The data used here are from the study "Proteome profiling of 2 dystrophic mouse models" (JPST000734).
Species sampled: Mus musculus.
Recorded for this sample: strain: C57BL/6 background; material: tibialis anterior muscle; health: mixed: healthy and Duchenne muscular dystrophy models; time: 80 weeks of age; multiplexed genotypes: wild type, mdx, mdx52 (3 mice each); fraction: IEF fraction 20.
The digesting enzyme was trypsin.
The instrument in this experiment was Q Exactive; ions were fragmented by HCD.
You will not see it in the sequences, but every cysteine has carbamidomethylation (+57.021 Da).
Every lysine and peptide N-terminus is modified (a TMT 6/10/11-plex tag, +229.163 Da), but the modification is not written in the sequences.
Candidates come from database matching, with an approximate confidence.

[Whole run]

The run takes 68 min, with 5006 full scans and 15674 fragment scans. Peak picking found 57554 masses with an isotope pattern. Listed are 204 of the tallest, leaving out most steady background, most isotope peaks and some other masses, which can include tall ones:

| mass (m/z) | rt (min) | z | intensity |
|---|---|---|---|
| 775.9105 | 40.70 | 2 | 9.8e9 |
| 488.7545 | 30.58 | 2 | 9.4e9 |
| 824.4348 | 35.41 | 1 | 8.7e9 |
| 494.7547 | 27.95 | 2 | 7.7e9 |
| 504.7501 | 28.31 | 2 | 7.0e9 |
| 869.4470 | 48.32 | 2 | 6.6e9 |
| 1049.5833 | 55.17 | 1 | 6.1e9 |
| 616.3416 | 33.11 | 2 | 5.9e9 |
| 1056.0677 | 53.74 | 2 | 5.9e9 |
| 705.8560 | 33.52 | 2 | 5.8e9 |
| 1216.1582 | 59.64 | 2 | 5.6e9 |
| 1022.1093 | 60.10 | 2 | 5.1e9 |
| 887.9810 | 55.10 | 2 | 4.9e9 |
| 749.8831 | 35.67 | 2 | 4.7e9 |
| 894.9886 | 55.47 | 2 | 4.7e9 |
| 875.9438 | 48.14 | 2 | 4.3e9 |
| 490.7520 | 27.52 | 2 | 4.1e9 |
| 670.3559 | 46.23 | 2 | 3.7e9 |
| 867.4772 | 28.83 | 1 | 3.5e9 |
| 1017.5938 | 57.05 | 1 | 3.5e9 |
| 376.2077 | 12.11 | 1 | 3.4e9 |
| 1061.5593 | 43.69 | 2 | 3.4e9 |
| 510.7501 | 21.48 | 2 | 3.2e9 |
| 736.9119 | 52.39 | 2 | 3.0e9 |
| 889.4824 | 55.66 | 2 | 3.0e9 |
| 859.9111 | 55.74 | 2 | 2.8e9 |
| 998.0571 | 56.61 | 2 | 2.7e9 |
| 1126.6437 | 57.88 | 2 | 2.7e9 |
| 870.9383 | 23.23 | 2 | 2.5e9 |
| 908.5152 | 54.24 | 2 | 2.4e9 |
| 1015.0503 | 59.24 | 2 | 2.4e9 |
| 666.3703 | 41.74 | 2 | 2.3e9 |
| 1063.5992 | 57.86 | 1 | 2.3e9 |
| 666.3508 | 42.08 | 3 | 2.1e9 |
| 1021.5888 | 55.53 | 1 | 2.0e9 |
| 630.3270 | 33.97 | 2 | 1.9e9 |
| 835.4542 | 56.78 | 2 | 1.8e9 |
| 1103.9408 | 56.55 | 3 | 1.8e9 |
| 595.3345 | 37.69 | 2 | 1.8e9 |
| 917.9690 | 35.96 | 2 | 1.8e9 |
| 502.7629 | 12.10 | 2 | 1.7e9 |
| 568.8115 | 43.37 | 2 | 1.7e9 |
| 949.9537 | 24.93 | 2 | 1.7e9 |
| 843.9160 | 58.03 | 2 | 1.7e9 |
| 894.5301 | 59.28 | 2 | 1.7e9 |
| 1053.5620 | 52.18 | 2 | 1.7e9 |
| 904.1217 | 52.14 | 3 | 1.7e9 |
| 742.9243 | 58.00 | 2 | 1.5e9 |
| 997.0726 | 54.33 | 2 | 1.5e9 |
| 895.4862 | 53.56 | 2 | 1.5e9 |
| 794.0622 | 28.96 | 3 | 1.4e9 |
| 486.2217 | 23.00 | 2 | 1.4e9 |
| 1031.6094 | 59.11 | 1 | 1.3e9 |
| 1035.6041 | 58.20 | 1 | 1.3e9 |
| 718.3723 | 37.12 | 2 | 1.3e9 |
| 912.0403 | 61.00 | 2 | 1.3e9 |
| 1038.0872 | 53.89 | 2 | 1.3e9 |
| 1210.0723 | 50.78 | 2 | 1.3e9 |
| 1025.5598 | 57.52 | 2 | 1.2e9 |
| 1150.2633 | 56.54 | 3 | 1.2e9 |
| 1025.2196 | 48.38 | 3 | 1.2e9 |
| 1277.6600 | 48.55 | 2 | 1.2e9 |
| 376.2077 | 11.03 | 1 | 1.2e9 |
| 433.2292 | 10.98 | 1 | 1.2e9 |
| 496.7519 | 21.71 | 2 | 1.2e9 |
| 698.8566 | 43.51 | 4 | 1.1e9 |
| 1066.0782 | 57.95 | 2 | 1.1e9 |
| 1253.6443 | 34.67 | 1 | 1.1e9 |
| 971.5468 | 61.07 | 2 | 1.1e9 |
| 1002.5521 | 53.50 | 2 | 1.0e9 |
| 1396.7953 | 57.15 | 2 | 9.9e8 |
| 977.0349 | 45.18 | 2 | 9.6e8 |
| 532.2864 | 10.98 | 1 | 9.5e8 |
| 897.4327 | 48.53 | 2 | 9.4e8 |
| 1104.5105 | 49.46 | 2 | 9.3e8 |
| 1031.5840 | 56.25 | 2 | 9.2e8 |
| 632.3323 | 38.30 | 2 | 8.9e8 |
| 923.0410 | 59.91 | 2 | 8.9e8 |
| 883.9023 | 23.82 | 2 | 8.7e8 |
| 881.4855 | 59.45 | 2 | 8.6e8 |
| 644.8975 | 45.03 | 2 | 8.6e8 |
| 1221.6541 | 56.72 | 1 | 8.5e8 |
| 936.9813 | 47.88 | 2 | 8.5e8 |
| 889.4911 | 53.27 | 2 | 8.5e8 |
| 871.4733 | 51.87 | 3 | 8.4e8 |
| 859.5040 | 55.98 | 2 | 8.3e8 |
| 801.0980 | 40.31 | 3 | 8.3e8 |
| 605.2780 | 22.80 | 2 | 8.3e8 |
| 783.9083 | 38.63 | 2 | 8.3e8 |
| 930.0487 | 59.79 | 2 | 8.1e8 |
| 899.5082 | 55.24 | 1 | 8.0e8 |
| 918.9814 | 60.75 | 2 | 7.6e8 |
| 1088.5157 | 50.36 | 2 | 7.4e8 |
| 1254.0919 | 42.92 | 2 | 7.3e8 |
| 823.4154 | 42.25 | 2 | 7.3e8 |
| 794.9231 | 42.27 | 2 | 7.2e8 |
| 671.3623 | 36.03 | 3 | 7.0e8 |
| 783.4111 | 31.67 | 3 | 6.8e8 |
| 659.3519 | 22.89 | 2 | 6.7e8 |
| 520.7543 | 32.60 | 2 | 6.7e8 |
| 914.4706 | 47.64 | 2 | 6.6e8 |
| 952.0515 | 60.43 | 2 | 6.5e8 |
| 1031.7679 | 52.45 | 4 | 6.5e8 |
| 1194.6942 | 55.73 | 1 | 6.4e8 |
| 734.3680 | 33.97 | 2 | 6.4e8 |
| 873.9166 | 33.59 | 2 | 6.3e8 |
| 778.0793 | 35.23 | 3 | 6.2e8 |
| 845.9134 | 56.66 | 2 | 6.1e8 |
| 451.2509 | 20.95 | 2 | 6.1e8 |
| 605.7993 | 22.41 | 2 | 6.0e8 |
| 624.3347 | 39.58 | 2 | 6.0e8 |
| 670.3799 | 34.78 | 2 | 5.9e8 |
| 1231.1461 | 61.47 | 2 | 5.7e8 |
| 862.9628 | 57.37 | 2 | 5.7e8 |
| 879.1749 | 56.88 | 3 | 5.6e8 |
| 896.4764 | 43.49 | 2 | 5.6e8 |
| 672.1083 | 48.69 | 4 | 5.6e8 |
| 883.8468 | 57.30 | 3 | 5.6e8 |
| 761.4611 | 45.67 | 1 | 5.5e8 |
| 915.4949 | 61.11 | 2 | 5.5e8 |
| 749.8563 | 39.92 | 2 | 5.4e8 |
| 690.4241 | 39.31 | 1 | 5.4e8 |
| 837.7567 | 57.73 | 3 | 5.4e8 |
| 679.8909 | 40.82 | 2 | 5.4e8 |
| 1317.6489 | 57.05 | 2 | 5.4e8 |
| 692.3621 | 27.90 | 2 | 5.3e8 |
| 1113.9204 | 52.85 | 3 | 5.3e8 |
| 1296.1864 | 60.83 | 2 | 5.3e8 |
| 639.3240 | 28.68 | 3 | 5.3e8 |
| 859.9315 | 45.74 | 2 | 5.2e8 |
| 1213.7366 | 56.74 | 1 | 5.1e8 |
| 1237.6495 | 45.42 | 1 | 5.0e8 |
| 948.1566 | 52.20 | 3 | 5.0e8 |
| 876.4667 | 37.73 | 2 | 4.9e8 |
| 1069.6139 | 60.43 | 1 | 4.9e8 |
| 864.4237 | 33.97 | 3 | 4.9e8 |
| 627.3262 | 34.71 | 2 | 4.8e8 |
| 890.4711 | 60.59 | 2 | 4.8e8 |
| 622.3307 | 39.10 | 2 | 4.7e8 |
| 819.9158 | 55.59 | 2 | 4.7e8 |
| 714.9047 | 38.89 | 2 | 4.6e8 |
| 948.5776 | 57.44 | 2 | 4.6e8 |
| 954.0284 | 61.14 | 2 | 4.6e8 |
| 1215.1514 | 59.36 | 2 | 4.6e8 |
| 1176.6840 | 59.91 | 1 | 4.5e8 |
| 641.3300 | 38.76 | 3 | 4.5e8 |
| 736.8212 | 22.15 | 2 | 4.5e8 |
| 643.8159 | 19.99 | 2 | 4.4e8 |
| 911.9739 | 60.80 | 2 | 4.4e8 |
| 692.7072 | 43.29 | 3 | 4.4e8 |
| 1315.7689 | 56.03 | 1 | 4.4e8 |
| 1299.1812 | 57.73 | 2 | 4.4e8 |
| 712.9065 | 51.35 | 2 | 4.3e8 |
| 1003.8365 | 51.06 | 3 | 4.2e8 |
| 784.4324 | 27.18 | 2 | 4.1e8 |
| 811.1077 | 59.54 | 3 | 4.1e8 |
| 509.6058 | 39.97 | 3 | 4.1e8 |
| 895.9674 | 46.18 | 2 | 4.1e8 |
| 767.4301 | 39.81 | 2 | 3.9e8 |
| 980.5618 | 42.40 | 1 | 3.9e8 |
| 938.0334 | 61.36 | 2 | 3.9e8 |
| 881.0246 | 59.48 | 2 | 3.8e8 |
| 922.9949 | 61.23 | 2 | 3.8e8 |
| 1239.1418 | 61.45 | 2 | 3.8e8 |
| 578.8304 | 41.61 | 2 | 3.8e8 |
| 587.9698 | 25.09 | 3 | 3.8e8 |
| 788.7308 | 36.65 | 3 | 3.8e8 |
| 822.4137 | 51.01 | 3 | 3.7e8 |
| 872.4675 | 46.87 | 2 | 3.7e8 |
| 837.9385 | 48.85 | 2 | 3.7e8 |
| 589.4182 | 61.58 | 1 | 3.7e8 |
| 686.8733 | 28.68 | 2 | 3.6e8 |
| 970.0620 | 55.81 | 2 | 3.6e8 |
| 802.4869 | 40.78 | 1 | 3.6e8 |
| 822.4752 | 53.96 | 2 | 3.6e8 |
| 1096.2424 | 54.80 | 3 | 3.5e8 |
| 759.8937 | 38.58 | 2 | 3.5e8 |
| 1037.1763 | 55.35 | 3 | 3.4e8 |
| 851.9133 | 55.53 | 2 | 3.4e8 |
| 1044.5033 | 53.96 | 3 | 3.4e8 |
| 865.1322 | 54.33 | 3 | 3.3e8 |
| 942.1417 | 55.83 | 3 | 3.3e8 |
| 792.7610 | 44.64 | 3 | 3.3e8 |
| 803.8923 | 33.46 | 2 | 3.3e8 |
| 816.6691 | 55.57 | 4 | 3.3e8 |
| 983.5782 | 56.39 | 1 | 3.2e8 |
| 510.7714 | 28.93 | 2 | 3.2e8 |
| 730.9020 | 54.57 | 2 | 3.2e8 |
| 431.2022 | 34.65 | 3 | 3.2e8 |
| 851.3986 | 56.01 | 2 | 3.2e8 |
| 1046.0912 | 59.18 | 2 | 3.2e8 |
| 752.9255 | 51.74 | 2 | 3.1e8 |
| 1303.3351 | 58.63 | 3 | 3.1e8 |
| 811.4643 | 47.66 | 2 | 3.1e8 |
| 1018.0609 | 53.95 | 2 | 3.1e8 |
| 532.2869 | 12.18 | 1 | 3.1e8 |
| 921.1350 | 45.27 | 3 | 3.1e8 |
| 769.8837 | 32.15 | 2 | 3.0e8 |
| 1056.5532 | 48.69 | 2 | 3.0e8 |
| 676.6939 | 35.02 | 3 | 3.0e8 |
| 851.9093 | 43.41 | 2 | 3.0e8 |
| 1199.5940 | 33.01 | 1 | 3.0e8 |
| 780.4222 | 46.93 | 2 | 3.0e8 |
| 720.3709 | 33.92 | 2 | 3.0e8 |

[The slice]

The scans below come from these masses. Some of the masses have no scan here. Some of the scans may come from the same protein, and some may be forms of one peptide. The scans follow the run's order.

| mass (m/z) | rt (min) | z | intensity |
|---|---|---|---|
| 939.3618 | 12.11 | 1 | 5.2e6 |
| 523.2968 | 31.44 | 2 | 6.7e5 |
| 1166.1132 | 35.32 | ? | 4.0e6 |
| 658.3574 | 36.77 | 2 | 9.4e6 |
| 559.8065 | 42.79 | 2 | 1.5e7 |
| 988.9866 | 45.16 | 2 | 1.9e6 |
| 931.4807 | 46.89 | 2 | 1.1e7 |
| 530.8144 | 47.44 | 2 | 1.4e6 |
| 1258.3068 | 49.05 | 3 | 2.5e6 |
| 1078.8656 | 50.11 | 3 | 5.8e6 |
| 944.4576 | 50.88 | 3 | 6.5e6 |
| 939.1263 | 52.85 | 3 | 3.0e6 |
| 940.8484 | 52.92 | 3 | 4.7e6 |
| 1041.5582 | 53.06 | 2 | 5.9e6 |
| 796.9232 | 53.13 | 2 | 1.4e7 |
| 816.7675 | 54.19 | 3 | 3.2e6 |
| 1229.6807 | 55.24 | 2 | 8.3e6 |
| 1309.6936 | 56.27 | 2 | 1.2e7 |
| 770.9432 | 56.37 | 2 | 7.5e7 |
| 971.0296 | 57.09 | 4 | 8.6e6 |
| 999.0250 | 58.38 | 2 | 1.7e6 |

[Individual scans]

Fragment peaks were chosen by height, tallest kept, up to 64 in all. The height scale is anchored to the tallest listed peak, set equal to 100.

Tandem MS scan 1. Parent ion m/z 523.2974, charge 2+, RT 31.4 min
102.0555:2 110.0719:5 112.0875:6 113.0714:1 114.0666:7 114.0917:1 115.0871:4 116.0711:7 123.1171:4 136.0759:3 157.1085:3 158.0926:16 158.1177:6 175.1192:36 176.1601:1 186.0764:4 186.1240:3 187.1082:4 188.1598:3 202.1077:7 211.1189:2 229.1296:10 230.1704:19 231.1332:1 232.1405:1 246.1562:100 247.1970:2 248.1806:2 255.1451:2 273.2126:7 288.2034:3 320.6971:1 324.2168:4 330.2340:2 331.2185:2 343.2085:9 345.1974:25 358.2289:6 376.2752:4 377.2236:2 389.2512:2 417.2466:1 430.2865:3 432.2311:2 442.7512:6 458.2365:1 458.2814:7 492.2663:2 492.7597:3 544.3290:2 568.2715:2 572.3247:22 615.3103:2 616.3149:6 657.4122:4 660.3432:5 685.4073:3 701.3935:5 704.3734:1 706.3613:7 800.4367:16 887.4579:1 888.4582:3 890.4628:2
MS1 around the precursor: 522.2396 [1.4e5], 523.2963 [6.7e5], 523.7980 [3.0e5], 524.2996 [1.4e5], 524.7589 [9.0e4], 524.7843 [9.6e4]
Shortlist:
#1 DLNIDAR	0.98
Interpreted peaks: imm R-NH3 at 112.0875, y1-H2O at 157.1085, y1-NH3 at 158.0926, y1 at 175.1192, y2-NH3 at 229.1296, intact tag at 230.1704, y2 at 246.1562, b1 at 345.1974, a2 at 430.2865, b2 at 458.2814, a3 at 544.3290, b3 at 572.3247, a4 at 657.4122, b4 at 685.4073, y6 at 701.3935, b5 at 800.4367

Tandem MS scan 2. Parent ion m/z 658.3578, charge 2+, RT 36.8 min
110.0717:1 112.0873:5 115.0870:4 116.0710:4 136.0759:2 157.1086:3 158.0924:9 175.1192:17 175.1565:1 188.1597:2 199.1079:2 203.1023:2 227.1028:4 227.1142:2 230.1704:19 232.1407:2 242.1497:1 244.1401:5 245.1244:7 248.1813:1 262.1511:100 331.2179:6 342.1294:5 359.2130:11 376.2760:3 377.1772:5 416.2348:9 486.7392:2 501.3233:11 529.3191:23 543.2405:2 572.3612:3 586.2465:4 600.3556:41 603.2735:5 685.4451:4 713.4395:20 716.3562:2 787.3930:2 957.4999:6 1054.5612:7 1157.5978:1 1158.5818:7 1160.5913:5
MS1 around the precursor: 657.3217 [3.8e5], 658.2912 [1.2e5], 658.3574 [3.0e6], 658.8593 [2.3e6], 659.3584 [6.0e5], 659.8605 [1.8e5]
Shortlist:
#1 EGLALPEDSR	0.99
Interpreted peaks: imm R-NH3 at 112.0873, y1-H2O at 157.1086, y1-NH3 at 158.0924, y1 at 175.1192, internal-PE-CO at 199.1079, internal-PE at 227.1028, intact tag at 230.1704, internal-GLA at 242.1497, y2-H2O at 244.1401, y2-NH3 at 245.1244, y2 at 262.1511, a1 at 331.2179, internal-PED at 342.1294, b1 at 359.2130, y3 at 377.1772, b2 at 416.2348, a3 at 501.3233, b3 at 529.3191, a4 at 572.3612, y5-NH3 at 586.2465, b4 at 600.3556, y5 at 603.2735, a5 at 685.4451, b5 at 713.4395, y6 at 716.3562, y7 at 787.3930, y9 at 957.4999, b8 at 1054.5612

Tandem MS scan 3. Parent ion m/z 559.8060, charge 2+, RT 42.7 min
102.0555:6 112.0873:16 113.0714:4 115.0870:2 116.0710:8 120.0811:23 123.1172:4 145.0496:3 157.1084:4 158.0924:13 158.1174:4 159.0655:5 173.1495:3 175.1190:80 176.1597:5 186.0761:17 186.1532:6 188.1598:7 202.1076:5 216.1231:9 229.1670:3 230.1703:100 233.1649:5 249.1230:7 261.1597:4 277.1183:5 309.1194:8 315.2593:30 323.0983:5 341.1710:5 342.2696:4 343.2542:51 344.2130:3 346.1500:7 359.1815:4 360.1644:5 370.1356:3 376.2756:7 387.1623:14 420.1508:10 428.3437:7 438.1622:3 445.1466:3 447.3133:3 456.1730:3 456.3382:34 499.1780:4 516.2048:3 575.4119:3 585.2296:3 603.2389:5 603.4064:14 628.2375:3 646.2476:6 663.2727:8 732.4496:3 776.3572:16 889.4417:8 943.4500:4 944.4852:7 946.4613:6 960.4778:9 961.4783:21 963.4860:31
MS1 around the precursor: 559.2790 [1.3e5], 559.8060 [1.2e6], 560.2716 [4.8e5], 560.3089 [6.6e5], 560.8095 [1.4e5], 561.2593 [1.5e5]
Shortlist:
#1 IIFED[Dehydrated]DR	0.45
#2 IIFEDD[Dehydrated]R	0.45
The peaks do not settle the modification site.
Interpreted peaks under the best match: imm E at 102.0555, imm R-NH3 at 112.0873, imm F at 120.0811, y1-H2O at 157.1084, y1-NH3 at 158.0924, y1 at 175.1190, intact tag at 230.1703, internal-IF-CO at 233.1649, internal-FE-CO at 249.1230, internal-IF at 261.1597, internal-FE at 277.1183, a1 at 315.2593, b1 at 343.2542, y3-NH3 at 370.1356, y3 at 387.1623, a2 at 428.3437, b2 at 456.3382, y4-NH3 at 499.1780, y4 at 516.2048, a3 at 575.4119, b3 at 603.4064, y5-NH3 at 646.2476, y5 at 663.2727, b4 at 732.4496, y6 at 776.3572, b6 at 944.4852

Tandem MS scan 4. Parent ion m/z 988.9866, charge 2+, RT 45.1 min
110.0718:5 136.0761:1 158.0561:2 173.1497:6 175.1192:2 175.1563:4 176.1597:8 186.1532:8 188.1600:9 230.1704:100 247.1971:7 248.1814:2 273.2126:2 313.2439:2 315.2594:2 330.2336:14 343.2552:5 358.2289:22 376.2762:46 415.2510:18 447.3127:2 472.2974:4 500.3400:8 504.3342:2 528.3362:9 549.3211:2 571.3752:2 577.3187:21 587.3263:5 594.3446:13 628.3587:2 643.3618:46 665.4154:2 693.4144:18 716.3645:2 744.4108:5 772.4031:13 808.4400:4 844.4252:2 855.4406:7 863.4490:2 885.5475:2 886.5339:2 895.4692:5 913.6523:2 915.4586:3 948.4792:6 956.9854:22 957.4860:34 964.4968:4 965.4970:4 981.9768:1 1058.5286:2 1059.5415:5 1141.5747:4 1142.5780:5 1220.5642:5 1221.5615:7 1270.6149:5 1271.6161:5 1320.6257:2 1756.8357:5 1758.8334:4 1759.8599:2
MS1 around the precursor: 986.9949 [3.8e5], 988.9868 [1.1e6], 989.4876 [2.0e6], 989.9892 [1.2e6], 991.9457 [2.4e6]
Shortlist:
#1 QGLDEM[Oxidation]YSDVW[Dioxidation]K	0.90
Interpreted peaks: imm Y at 136.0761, intact tag at 230.1704, a1 at 330.2336, b1 at 358.2289, y1 at 376.2762, b2 at 415.2510, a3 at 500.3400, b3 at 528.3362, y2-NH3 at 577.3187, y2 at 594.3446, b4 at 643.3618, y3 at 693.4144, a5 at 744.4108, b5 at 772.4031, y4 at 808.4400, b6-CH4SO at 855.4406, y5 at 895.4692, p-CH4SO^2 at 956.9854, p-CH4SO^2 13C at 957.4860, y6 at 1058.5286, y7-CH4SO at 1141.5747, y7-CH4SO 13C at 1142.5780, b9-CH4SO at 1220.5642, b9-CH4SO 13C at 1221.5615, y8-CH4SO at 1270.6149, y8-CH4SO 13C at 1271.6161

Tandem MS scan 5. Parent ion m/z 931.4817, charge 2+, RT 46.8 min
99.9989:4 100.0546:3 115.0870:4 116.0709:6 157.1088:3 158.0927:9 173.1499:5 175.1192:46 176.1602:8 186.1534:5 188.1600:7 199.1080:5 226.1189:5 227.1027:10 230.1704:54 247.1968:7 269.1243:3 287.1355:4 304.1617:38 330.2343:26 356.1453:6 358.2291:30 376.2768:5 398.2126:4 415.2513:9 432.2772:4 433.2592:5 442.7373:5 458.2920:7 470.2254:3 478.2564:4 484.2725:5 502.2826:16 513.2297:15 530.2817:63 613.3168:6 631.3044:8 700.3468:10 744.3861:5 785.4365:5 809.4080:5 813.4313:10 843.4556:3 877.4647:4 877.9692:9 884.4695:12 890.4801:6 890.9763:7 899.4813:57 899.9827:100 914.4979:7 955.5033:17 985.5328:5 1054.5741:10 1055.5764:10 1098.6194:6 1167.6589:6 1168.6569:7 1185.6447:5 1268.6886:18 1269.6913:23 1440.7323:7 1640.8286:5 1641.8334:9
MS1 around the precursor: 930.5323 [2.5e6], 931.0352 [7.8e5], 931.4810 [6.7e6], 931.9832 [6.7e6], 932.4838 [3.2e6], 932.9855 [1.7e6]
Shortlist:
#1 QGDM[Oxidation]SLAAVLTPEER	0.99
Interpreted peaks: y1-H2O at 157.1088, y1-NH3 at 158.0927, y1 at 175.1192, intact tag at 230.1704, y2-NH3 at 287.1355, y2 at 304.1617, a1 at 330.2343, internal-PEE at 356.1453, b1 at 358.2291, b2 at 415.2513, a3 at 502.2826, y4-NH3 at 513.2297, b3 at 530.2817, b4-CH4SO at 613.3168, y5 at 631.3044, b5-CH4SO at 700.3468, y6 at 744.3861, b6-CH4SO at 813.4313, y7 at 843.4556, b7-CH4SO at 884.4695, p-CH4SO^2 at 899.4813, p-CH4SO^2 13C at 899.9827, y8 at 914.4979, b8-CH4SO at 955.5033, y9 at 985.5328, b9-CH4SO at 1054.5741, b9-CH4SO 13C at 1055.5764, y10 at 1098.6194, b10-CH4SO at 1167.6589, b10-CH4SO 13C at 1168.6569, y11 at 1185.6447, y12-CH4SO at 1268.6886, y12-CH4SO 13C at 1269.6913, y14-CH4SO at 1440.7323

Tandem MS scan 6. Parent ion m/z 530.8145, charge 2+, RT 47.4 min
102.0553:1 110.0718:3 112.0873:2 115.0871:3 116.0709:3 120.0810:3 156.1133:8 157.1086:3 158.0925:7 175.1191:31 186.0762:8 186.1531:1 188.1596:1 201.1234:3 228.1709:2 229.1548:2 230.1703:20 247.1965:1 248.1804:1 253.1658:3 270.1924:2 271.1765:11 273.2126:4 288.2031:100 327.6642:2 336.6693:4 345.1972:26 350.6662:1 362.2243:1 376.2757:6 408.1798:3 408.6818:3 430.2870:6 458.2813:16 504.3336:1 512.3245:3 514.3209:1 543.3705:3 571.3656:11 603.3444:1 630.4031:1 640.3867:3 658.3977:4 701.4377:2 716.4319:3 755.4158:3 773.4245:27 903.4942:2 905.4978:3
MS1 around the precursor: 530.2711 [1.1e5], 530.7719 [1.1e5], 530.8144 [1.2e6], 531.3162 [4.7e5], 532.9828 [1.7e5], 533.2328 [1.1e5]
Shortlist:
#1 DLLSDLR	0.50
#2 DIISDIR	0.50
Mass alone cannot separate the I and L versions.
Interpreted peaks under the best match: imm R-NH3 at 112.0873, y1-H2O at 157.1086, y1-NH3 at 158.0925, y1 at 175.1191, internal-LS at 201.1234, intact tag at 230.1703, y2-H2O at 270.1924, y2-NH3 at 271.1765, y2 at 288.2031, b1 at 345.1972, a2 at 430.2870, b2 at 458.2813, a3 at 543.3705, b3 at 571.3656, y5 at 603.3444, a4 at 630.4031, b4-H2O at 640.3867, b4 at 658.3977, y6 at 716.4319, b5-H2O at 755.4158, b5 at 773.4245

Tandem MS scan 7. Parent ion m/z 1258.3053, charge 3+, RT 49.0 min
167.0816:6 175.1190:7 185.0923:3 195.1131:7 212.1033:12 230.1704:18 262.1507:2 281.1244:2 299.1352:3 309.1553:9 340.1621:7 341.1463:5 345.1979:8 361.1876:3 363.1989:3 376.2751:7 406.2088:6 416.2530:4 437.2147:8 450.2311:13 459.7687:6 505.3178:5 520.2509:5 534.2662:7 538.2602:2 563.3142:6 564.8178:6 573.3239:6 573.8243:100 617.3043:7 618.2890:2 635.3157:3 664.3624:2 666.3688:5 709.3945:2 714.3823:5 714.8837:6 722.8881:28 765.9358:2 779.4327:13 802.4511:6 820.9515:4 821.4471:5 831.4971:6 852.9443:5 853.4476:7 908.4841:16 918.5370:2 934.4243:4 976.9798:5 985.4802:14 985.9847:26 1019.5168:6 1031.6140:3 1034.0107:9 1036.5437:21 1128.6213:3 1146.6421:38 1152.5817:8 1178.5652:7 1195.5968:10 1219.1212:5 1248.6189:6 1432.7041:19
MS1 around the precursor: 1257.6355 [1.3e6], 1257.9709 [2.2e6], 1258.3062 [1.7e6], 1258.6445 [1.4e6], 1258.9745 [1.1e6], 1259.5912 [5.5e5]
Shortlist:
#1 DKESLDPSNLM[Oxidation]PPPNQTPSPDQPFTLSTSR with an M+2 precursor	0.98
Interpreted peaks: internal-PS-H2O at 167.0816, y1 at 175.1190, internal-PS at 185.0923, internal-PP at 195.1131, internal-PN at 212.1033, intact tag at 230.1704, y2 at 262.1507, internal-PSN-H2O at 281.1244, internal-PSN at 299.1352, internal-PPN at 309.1553, internal-PNQ at 340.1621, internal-PDQ at 341.1463, b1 at 345.1979, y3 at 363.1989, internal-PPPN at 406.2088, b3^2 at 416.2530, internal-PPNQ at 437.2147, y4 at 450.2311, b4^2 at 459.7687, internal-PPPNQ at 534.2662, internal-PPNQT at 538.2602, y5 at 563.3142, b6-H2O^2 at 564.8178, b6^2 at 573.8243, internal-PPPNQT at 635.3157, y6 at 664.3624, b9^2 at 722.8881, b10^2 at 779.4327, b3 at 831.4971, b11^2 at 852.9443, b11^2 13C at 853.4476, y8 at 908.4841, b4 at 918.5370, y18-NH3^2 at 976.9798, y18^2 at 985.4802, y18^2 13C at 985.9847, y9-NH3 at 1019.5168, b5 at 1031.6140, y19^2 at 1034.0107, y9 at 1036.5437, b6-H2O at 1128.6213, b6 at 1146.6421, y11 at 1248.6189, y13 at 1432.7041

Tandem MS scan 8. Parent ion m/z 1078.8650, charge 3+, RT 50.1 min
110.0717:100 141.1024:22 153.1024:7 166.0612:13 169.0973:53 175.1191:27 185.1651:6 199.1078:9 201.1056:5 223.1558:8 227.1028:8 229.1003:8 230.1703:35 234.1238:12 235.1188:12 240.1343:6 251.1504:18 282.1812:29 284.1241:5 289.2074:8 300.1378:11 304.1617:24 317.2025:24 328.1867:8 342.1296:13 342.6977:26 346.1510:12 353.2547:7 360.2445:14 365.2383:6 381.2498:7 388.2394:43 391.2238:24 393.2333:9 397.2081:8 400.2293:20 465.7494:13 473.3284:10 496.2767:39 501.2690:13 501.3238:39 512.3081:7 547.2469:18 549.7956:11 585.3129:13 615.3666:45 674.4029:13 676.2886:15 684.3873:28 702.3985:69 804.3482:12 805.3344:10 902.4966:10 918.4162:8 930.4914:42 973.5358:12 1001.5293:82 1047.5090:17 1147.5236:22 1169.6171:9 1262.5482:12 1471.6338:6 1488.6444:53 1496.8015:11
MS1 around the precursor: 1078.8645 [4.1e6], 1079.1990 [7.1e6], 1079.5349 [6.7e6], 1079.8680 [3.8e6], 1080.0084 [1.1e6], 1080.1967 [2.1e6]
Shortlist:
#1 SAINSPMAPALVDIHPEDTQLEENEER	0.99
Interpreted peaks: imm H at 110.0717, internal-AP-CO at 141.1024, internal-AP at 169.0973, y1 at 175.1191, internal-PE-CO at 199.1078, internal-PM-CO at 201.1056, internal-IH-CO at 223.1558, internal-PE at 227.1028, internal-PM at 229.1003, intact tag at 230.1703, internal-HP at 235.1188, internal-APA at 240.1343, internal-IH at 251.1504, internal-PAL at 282.1812, a1 at 289.2074, internal-PMA at 300.1378, y2 at 304.1617, b1 at 317.2025, internal-LVD at 328.1867, internal-PED at 342.1296, a2 at 360.2445, internal-PALV at 381.2498, b2 at 388.2394, a3 at 473.3284, internal-PALVD at 496.2767, b3 at 501.3238, y4 at 547.2469, b4 at 615.3666, a5 at 674.4029, y5 at 676.2886, b5-H2O at 684.3873, b5 at 702.3985, y13-H2O^2 at 804.3482, y6 at 805.3344, a7 at 902.4966, y7 at 918.4162, b7 at 930.4914, a8 at 973.5358, b8 at 1001.5293, y9 at 1147.5236, b10 at 1169.6171, y10 at 1262.5482, y12 at 1488.6444, b13 at 1496.8015

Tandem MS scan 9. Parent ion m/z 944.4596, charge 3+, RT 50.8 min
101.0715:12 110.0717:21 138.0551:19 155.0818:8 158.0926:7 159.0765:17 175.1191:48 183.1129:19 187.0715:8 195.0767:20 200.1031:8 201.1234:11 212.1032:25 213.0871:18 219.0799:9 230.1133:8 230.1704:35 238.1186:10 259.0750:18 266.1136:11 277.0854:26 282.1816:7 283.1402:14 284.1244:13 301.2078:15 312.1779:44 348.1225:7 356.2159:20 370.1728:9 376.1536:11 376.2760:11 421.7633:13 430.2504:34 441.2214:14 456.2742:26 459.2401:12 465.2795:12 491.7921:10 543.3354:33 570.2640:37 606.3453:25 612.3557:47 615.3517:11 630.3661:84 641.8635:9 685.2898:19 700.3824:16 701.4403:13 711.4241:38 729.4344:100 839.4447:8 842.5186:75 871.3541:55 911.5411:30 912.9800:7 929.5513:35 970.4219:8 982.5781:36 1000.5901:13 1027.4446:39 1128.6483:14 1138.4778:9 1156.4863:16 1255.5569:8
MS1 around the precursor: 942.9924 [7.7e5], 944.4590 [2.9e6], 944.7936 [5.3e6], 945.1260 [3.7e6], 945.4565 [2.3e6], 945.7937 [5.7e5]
Shortlist:
#1 AELSVLSAQTAM[Oxidation]EVEGVGEDEEHR	0.99
Interpreted peaks: imm Q at 101.0715, imm H at 110.0717, y1-NH3 at 158.0926, internal-SA at 159.0765, y1 at 175.1191, internal-LS-H2O at 183.1129, internal-EG at 187.0715, internal-AQ at 200.1031, internal-LS at 201.1234, internal-QT-H2O at 212.1032, internal-AM[Oxidation] at 219.0799, internal-QT at 230.1133, intact tag at 230.1704, internal-M[Oxidation]E-H2O at 259.0750, internal-M[Oxidation]E at 277.0854, b1 at 301.2078, y2 at 312.1779, internal-AM[Oxidation]E at 348.1225, internal-M[Oxidation]EV at 376.1536, b2 at 430.2504, y3 at 441.2214, b3 at 543.3354, y4 at 570.2640, b4-H2O at 612.3557, b4 at 630.3661, y5 at 685.2898, a5 at 701.4403, b5-H2O at 711.4241, b5 at 729.4344, b6 at 842.5186, y7 at 871.3541, b7-H2O at 911.5411, b7 at 929.5513, y8 at 970.4219, b8-H2O at 982.5781, b8 at 1000.5901, y9 at 1027.4446, b9 at 1128.6483, y10-H2O at 1138.4778, y10 at 1156.4863, y11 at 1255.5569

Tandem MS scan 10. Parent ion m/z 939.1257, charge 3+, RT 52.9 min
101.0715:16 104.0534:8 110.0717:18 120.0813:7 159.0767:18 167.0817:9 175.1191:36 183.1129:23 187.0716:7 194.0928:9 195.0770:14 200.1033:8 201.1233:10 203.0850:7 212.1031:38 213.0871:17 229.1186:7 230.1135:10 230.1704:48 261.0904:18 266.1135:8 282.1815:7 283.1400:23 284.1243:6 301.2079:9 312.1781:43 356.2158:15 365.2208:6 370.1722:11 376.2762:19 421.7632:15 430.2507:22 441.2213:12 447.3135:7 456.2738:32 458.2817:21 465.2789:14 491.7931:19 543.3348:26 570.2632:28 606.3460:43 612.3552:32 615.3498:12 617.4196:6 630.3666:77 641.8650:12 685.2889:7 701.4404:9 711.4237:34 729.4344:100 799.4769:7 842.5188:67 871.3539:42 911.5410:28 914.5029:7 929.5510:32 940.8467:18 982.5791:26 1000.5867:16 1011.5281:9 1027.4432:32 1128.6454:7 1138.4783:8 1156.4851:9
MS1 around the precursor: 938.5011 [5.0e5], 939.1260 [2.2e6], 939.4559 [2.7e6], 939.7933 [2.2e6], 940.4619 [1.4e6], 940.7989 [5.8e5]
Compared with scan 9, this peptide measures about 16.00 Da lighter. Shared peaks include scan 9's y1, y2, y3, y4, y5, y7, y9 and y10.
Shortlist:
#1 AELSVLSAQTAMEVEGVGEDEEHR	0.99
Interpreted peaks: imm Q at 101.0715, imm M at 104.0534, imm H at 110.0717, internal-SA at 159.0767, y1 at 175.1191, internal-LS-H2O at 183.1129, internal-EG at 187.0716, internal-AQ at 200.1033, internal-LS at 201.1233, internal-AM at 203.0850, internal-QT-H2O at 212.1031, internal-EV at 229.1186, internal-QT at 230.1135, intact tag at 230.1704, internal-ME at 261.0904, b1 at 301.2079, y2 at 312.1781, b2 at 430.2507, y3 at 441.2213, b3 at 543.3348, y4 at 570.2632, b4-H2O at 612.3552, b4 at 630.3666, y5 at 685.2889, a5 at 701.4404, b5-H2O at 711.4237, b5 at 729.4344, b6 at 842.5188, y7 at 871.3539, b7-H2O at 911.5410, b7 at 929.5510, b8-H2O at 982.5791, b8 at 1000.5867, y9 at 1027.4432, b9 at 1128.6454, y10-H2O at 1138.4783, y10 at 1156.4851

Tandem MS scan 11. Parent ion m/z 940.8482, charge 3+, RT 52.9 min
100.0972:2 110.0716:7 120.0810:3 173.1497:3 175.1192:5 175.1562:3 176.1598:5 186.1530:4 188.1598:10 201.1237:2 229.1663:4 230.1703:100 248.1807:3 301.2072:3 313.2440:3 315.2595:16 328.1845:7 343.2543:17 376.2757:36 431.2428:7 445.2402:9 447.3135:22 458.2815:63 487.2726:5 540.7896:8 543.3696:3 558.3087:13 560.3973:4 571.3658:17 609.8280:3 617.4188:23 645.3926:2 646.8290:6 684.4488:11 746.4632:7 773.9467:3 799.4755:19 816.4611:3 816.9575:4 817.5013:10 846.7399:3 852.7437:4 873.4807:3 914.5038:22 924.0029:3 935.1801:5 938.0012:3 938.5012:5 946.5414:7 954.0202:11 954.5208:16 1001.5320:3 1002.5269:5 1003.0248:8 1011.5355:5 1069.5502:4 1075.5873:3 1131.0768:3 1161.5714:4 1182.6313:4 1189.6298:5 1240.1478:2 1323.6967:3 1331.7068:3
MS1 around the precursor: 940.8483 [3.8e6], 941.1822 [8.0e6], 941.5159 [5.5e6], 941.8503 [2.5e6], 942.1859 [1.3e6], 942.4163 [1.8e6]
Shortlist:
#1 IDLLDDSCIKNEEAEGLAK	0.99
Interpreted peaks: intact tag at 230.1703, a1 at 315.2595, b1 at 343.2543, y1 at 376.2757, y2 at 447.3135, b2 at 458.2815, a3 at 543.3696, y3 at 560.3973, b3 at 571.3658, y4 at 617.4188, b4 at 684.4488, y5 at 746.4632, y10^2 at 773.9467, b5 at 799.4755, b10^2 at 816.4611, b10^2 13C at 816.9575, y6 at 817.5013, b11^2 at 873.4807, b6 at 914.5038, p-NH3^3 at 935.1801, b12^2 at 938.0012, b12^2 13C at 938.5012, y7 at 946.5414, y13^2 at 954.0202, y13^2 13C at 954.5208, b7 at 1001.5320, b13^2 at 1002.5269, y14-NH3^2 at 1003.0248, y14^2 at 1011.5355, y8 at 1075.5873, b16^2 at 1131.0768, b8 at 1161.5714, y9 at 1189.6298

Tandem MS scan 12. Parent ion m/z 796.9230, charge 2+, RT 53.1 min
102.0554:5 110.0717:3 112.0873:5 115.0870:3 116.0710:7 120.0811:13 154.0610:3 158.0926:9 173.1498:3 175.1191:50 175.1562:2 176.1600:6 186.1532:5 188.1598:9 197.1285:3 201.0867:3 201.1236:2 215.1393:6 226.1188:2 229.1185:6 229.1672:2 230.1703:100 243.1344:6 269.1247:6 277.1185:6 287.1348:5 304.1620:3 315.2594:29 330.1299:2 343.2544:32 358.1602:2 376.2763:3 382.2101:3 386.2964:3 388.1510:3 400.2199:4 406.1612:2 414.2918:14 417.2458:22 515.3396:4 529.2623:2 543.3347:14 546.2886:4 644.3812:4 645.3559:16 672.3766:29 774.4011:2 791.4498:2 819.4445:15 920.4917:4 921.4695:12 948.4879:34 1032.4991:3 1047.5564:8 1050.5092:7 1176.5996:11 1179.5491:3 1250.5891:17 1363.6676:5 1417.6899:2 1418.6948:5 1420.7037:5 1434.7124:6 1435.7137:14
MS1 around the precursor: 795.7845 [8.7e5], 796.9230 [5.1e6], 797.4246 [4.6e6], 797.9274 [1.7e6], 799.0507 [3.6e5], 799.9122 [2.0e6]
Shortlist:
#1 IAEEFEVELER	0.99
Interpreted peaks: imm E at 102.0554, imm R-NH3 at 112.0873, imm F at 120.0811, y1-NH3 at 158.0926, y1 at 175.1191, internal-AE at 201.0867, internal-EV-CO at 201.1236, internal-EL-CO at 215.1393, internal-EV at 229.1185, intact tag at 230.1703, internal-EL at 243.1344, internal-EF at 277.1185, y2-NH3 at 287.1348, y2 at 304.1620, a1 at 315.2594, internal-AEE at 330.1299, b1 at 343.2544, internal-EVE at 358.1602, a2 at 386.2964, internal-EEF-H2O at 388.1510, y3-NH3 at 400.2199, internal-EEF at 406.1612, b2 at 414.2918, y3 at 417.2458, a3 at 515.3396, y4-NH3 at 529.2623, b3 at 543.3347, y4 at 546.2886, a4 at 644.3812, y5 at 645.3559, b4 at 672.3766, y6 at 774.4011, a5 at 791.4498, b5 at 819.4445, a6 at 920.4917, y7 at 921.4695, b6 at 948.4879, y8-H2O at 1032.4991, b7 at 1047.5564, y8 at 1050.5092, b8 at 1176.5996, y9 at 1179.5491, y10 at 1250.5891

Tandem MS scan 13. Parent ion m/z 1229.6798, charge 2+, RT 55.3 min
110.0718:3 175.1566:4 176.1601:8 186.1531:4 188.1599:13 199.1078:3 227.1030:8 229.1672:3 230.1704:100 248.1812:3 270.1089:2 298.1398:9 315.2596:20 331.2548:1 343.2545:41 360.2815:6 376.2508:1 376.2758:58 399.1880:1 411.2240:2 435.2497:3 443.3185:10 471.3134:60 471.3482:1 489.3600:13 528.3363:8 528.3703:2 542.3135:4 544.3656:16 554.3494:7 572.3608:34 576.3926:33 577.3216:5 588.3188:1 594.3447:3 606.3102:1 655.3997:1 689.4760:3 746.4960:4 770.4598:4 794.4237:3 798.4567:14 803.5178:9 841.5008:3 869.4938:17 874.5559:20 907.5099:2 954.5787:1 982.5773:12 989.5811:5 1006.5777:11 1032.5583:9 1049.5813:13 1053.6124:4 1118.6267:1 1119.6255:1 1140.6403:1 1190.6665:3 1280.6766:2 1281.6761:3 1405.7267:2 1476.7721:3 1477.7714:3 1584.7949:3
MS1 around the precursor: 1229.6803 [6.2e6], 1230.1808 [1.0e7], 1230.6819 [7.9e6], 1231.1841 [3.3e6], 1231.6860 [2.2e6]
Shortlist:
#1 LQTPEALASEAEDAGGISIK	0.99
Interpreted peaks: internal-TP at 199.1078, internal-PE at 227.1030, intact tag at 230.1704, internal-PEA at 298.1398, a1 at 315.2596, b1 at 343.2545, y1 at 376.2758, internal-TPEA at 399.1880, internal-PEAL at 411.2240, a2 at 443.3185, b2 at 471.3134, y2-H2O at 471.3482, y2 at 489.3600, a3 at 544.3656, b3-H2O at 554.3494, b3 at 572.3608, y3 at 576.3926, y4 at 689.4760, y5 at 746.4960, a5 at 770.4598, b5 at 798.4567, y6 at 803.5178, a6 at 841.5008, b6 at 869.4938, y7 at 874.5559, a7 at 954.5787, b7 at 982.5773, y8 at 989.5811, b8 at 1053.6124, y9 at 1118.6267, y9 13C at 1119.6255, b9 at 1140.6403, y12 at 1405.7267, y13 at 1476.7721, y13 13C at 1477.7714, b13 at 1584.7949

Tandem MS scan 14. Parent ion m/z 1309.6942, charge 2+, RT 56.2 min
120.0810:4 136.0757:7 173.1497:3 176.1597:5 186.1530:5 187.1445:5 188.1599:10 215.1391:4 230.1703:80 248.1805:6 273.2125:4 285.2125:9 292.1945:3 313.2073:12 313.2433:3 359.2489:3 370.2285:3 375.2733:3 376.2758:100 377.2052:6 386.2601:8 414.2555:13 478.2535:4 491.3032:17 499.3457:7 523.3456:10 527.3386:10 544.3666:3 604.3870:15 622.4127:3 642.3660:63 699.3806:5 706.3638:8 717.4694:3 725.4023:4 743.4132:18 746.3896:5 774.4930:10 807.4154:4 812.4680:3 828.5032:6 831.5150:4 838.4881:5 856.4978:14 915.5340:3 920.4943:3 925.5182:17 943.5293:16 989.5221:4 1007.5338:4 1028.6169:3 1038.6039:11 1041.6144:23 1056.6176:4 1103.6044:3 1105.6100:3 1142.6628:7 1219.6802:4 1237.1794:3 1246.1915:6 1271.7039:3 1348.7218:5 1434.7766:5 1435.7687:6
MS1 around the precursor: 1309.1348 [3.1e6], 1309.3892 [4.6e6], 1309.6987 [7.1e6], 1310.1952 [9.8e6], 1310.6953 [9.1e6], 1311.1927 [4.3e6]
Shortlist:
#1 M[Oxidation]TLDTLSIYETPSM[Oxidation]GLLDK	0.99
Interpreted peaks: imm Y at 136.0757, intact tag at 230.1703, y1-NH3 at 359.2489, y1 at 376.2758, b1 at 377.2052, b2-CH4SO at 414.2555, b2 at 478.2535, y2 at 491.3032, b3-CH4SO at 527.3386, y3 at 604.3870, b4-CH4SO at 642.3660, b4 at 706.3638, y4 at 717.4694, b5-CH4SO at 743.4132, y5 at 774.4930, b5 at 807.4154, b6-CH4SO at 856.4978, b6 at 920.4943, b7-CH4SO at 943.5293, b7-H2O at 989.5221, b7 at 1007.5338, y8-CH4SO at 1041.6144, b8-CH4SO at 1056.6176, y8 at 1105.6100, y9-CH4SO at 1142.6628, b9-CH4SO at 1219.6802, y10-CH4SO at 1271.7039, b10-CH4SO at 1348.7218, y11-CH4SO at 1434.7766, y11-CH4SO 13C at 1435.7687

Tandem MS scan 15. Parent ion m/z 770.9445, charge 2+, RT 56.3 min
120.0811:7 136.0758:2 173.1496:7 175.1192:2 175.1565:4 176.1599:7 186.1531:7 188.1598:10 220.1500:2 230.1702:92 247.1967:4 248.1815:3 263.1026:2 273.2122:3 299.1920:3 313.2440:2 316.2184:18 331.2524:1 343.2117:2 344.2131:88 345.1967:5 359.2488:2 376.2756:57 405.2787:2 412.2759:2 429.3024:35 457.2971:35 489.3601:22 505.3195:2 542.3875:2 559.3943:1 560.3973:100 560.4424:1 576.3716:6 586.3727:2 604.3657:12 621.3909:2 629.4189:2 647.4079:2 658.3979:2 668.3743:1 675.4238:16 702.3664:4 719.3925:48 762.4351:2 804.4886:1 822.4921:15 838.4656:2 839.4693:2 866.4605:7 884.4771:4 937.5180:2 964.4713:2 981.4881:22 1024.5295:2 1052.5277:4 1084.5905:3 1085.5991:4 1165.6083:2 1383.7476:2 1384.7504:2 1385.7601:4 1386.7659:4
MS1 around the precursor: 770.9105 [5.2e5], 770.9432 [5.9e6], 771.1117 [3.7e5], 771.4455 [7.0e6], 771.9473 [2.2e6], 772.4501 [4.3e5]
Shortlist:
#1 NIFVM[Oxidation]SDIK	0.99
Interpreted peaks: imm F at 120.0811, intact tag at 230.1702, a1 at 316.2184, b1 at 344.2131, y1-NH3 at 359.2488, y1 at 376.2756, a2 at 429.3024, b2 at 457.2971, y2 at 489.3601, a3 at 576.3716, y3-H2O at 586.3727, b3 at 604.3657, p-NH3^2 at 762.4351, a7 at 1024.5295, b7 at 1052.5277, y7 at 1084.5905, b8 at 1165.6083

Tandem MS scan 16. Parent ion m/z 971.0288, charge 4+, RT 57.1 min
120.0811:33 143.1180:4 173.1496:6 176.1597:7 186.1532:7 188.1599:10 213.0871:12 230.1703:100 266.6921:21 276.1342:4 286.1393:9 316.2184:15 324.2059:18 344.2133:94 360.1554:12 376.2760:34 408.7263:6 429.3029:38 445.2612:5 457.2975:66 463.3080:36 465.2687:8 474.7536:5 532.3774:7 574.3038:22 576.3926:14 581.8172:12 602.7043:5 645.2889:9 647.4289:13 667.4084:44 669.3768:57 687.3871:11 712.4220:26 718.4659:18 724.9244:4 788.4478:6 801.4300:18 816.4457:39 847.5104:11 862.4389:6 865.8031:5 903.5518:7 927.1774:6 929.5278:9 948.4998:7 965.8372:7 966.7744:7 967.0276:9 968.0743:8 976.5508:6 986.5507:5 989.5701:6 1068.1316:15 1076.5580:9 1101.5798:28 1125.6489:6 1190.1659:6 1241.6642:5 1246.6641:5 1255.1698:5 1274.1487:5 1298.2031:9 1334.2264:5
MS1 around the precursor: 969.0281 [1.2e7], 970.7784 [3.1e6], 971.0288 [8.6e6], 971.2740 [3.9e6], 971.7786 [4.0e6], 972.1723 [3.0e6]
Shortlist:
#1 NLPDFLGDLASEEDSIEKDKEEAAISK with an M+1 precursor	0.99
Interpreted peaks: imm F at 120.0811, internal-PD at 213.0871, intact tag at 230.1703, internal-LGD at 286.1393, a1 at 316.2184, b1 at 344.2133, internal-PDF at 360.1554, y1 at 376.2760, a2 at 429.3029, b2 at 457.2975, y2 at 463.3080, y3 at 576.3926, y10^3 at 602.7043, internal-PDFLGD at 645.2889, y4 at 647.4289, y8^2 at 667.4084, b4 at 669.3768, internal-KEEA at 687.3871, y13^3 at 712.4220, y5 at 718.4659, y9^2 at 724.9244, a5 at 788.4478, b5 at 816.4457, y6 at 847.5104, y17^3 at 865.8031, y10^2 at 903.5518, y19^3 at 927.1774, b6 at 929.5278, y11^2 at 968.0743, y7 at 976.5508, b7 at 986.5507, y13^2 at 1068.1316, b8 at 1101.5798, y14^2 at 1125.6489, y15^2 at 1190.1659, b19^2 at 1274.1487, y17^2 at 1298.2031

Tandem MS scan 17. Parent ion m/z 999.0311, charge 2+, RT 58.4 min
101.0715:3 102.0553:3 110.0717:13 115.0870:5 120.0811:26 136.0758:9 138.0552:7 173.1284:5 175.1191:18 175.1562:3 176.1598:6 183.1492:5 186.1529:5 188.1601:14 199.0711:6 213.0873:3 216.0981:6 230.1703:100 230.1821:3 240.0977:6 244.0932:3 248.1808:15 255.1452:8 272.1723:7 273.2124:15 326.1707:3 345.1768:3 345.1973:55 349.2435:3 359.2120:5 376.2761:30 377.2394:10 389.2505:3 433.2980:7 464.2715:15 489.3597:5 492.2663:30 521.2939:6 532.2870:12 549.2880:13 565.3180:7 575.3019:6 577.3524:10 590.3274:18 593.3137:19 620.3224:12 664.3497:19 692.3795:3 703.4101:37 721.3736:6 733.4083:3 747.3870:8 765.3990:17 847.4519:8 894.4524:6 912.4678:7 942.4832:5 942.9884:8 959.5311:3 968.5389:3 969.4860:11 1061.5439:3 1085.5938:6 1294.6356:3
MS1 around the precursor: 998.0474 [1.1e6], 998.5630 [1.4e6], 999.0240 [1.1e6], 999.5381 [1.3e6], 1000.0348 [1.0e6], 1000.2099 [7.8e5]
Shortlist:
#1 DFTATFGPLDSLNTRL	0.99
Interpreted peaks: imm F at 120.0811, intact tag at 230.1703, internal-PLD at 326.1707, b1 at 345.1973, y3 at 389.2505, a2 at 464.2715, b2 at 492.2663, a3 at 565.3180, b3-H2O at 575.3019, b3 at 593.3137, b4 at 664.3497, y6 at 703.4101, b5-H2O at 747.3870, b5 at 765.3990, b6-H2O at 894.4524, b6 at 912.4678, b7 at 969.4860, y10 at 1085.5938

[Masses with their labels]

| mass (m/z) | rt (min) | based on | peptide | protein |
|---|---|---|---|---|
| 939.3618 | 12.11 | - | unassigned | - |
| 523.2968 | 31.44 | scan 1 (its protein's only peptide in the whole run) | DLNIDAR | Wdr81 (rests on one peptide) |
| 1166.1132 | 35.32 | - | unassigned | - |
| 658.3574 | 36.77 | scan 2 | EGLALPEDSR | Hmcn2 |
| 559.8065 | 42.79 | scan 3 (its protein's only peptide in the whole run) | IIFED[Dehydrated]DR (site uncertain) | Hint1 (rests on one peptide) |
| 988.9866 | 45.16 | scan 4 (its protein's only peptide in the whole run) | QGLDEM[Oxidation]YSDVW[Dioxidation]K | Rufy1 (rests on one peptide) |
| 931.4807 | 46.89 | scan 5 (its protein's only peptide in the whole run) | QGDM[Oxidation]SLAAVLTPEER | Epm2aip1 (rests on one peptide) |
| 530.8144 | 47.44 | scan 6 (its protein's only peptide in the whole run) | DLLSDLR (I or L uncertain) | Ap5b1 (or a close relative) (rests on one peptide) |
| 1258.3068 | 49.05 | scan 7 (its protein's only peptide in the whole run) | DKESLDPSNLM[Oxidation]PPPNQTPSPDQPFTLSTSR with an M+2 precursor | Hccs (rests on one peptide) |
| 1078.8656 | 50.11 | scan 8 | SAINSPMAPALVDIHPEDTQLEENEER | Parvb |
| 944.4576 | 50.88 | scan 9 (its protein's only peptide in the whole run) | AELSVLSAQTAM[Oxidation]EVEGVGEDEEHR | Speg (rests on one peptide) |
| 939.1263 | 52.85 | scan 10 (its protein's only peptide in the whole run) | AELSVLSAQTAMEVEGVGEDEEHR | Speg (rests on one peptide) |
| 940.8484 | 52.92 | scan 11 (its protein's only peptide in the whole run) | IDLLDDSCIKNEEAEGLAK | Rab23 (rests on one peptide) |
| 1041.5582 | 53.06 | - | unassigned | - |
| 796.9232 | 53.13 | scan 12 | IAEEFEVELER | Pc |
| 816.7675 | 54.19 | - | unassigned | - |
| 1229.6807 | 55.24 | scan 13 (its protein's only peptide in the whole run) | LQTPEALASEAEDAGGISIK | Igfn1 (rests on one peptide) |
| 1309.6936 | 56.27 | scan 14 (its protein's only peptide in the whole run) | M[Oxidation]TLDTLSIYETPSM[Oxidation]GLLDK | Eif3b (rests on one peptide) |
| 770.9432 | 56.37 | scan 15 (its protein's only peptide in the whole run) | NIFVM[Oxidation]SDIK | Cfap54 (rests on one peptide) |
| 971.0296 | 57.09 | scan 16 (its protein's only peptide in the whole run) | NLPDFLGDLASEEDSIEKDKEEAAISK with an M+1 precursor | Tsc1 (rests on one peptide) |
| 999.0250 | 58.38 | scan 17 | DFTATFGPLDSLNTRL | Pc |

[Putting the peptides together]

- Scans 12 and 17: 2 peptides of Pyruvate carboxylase, mitochondrial (Pc, Q05920). These scans cover residues 1022-1037 and 1044-1054 of its 1178 residues.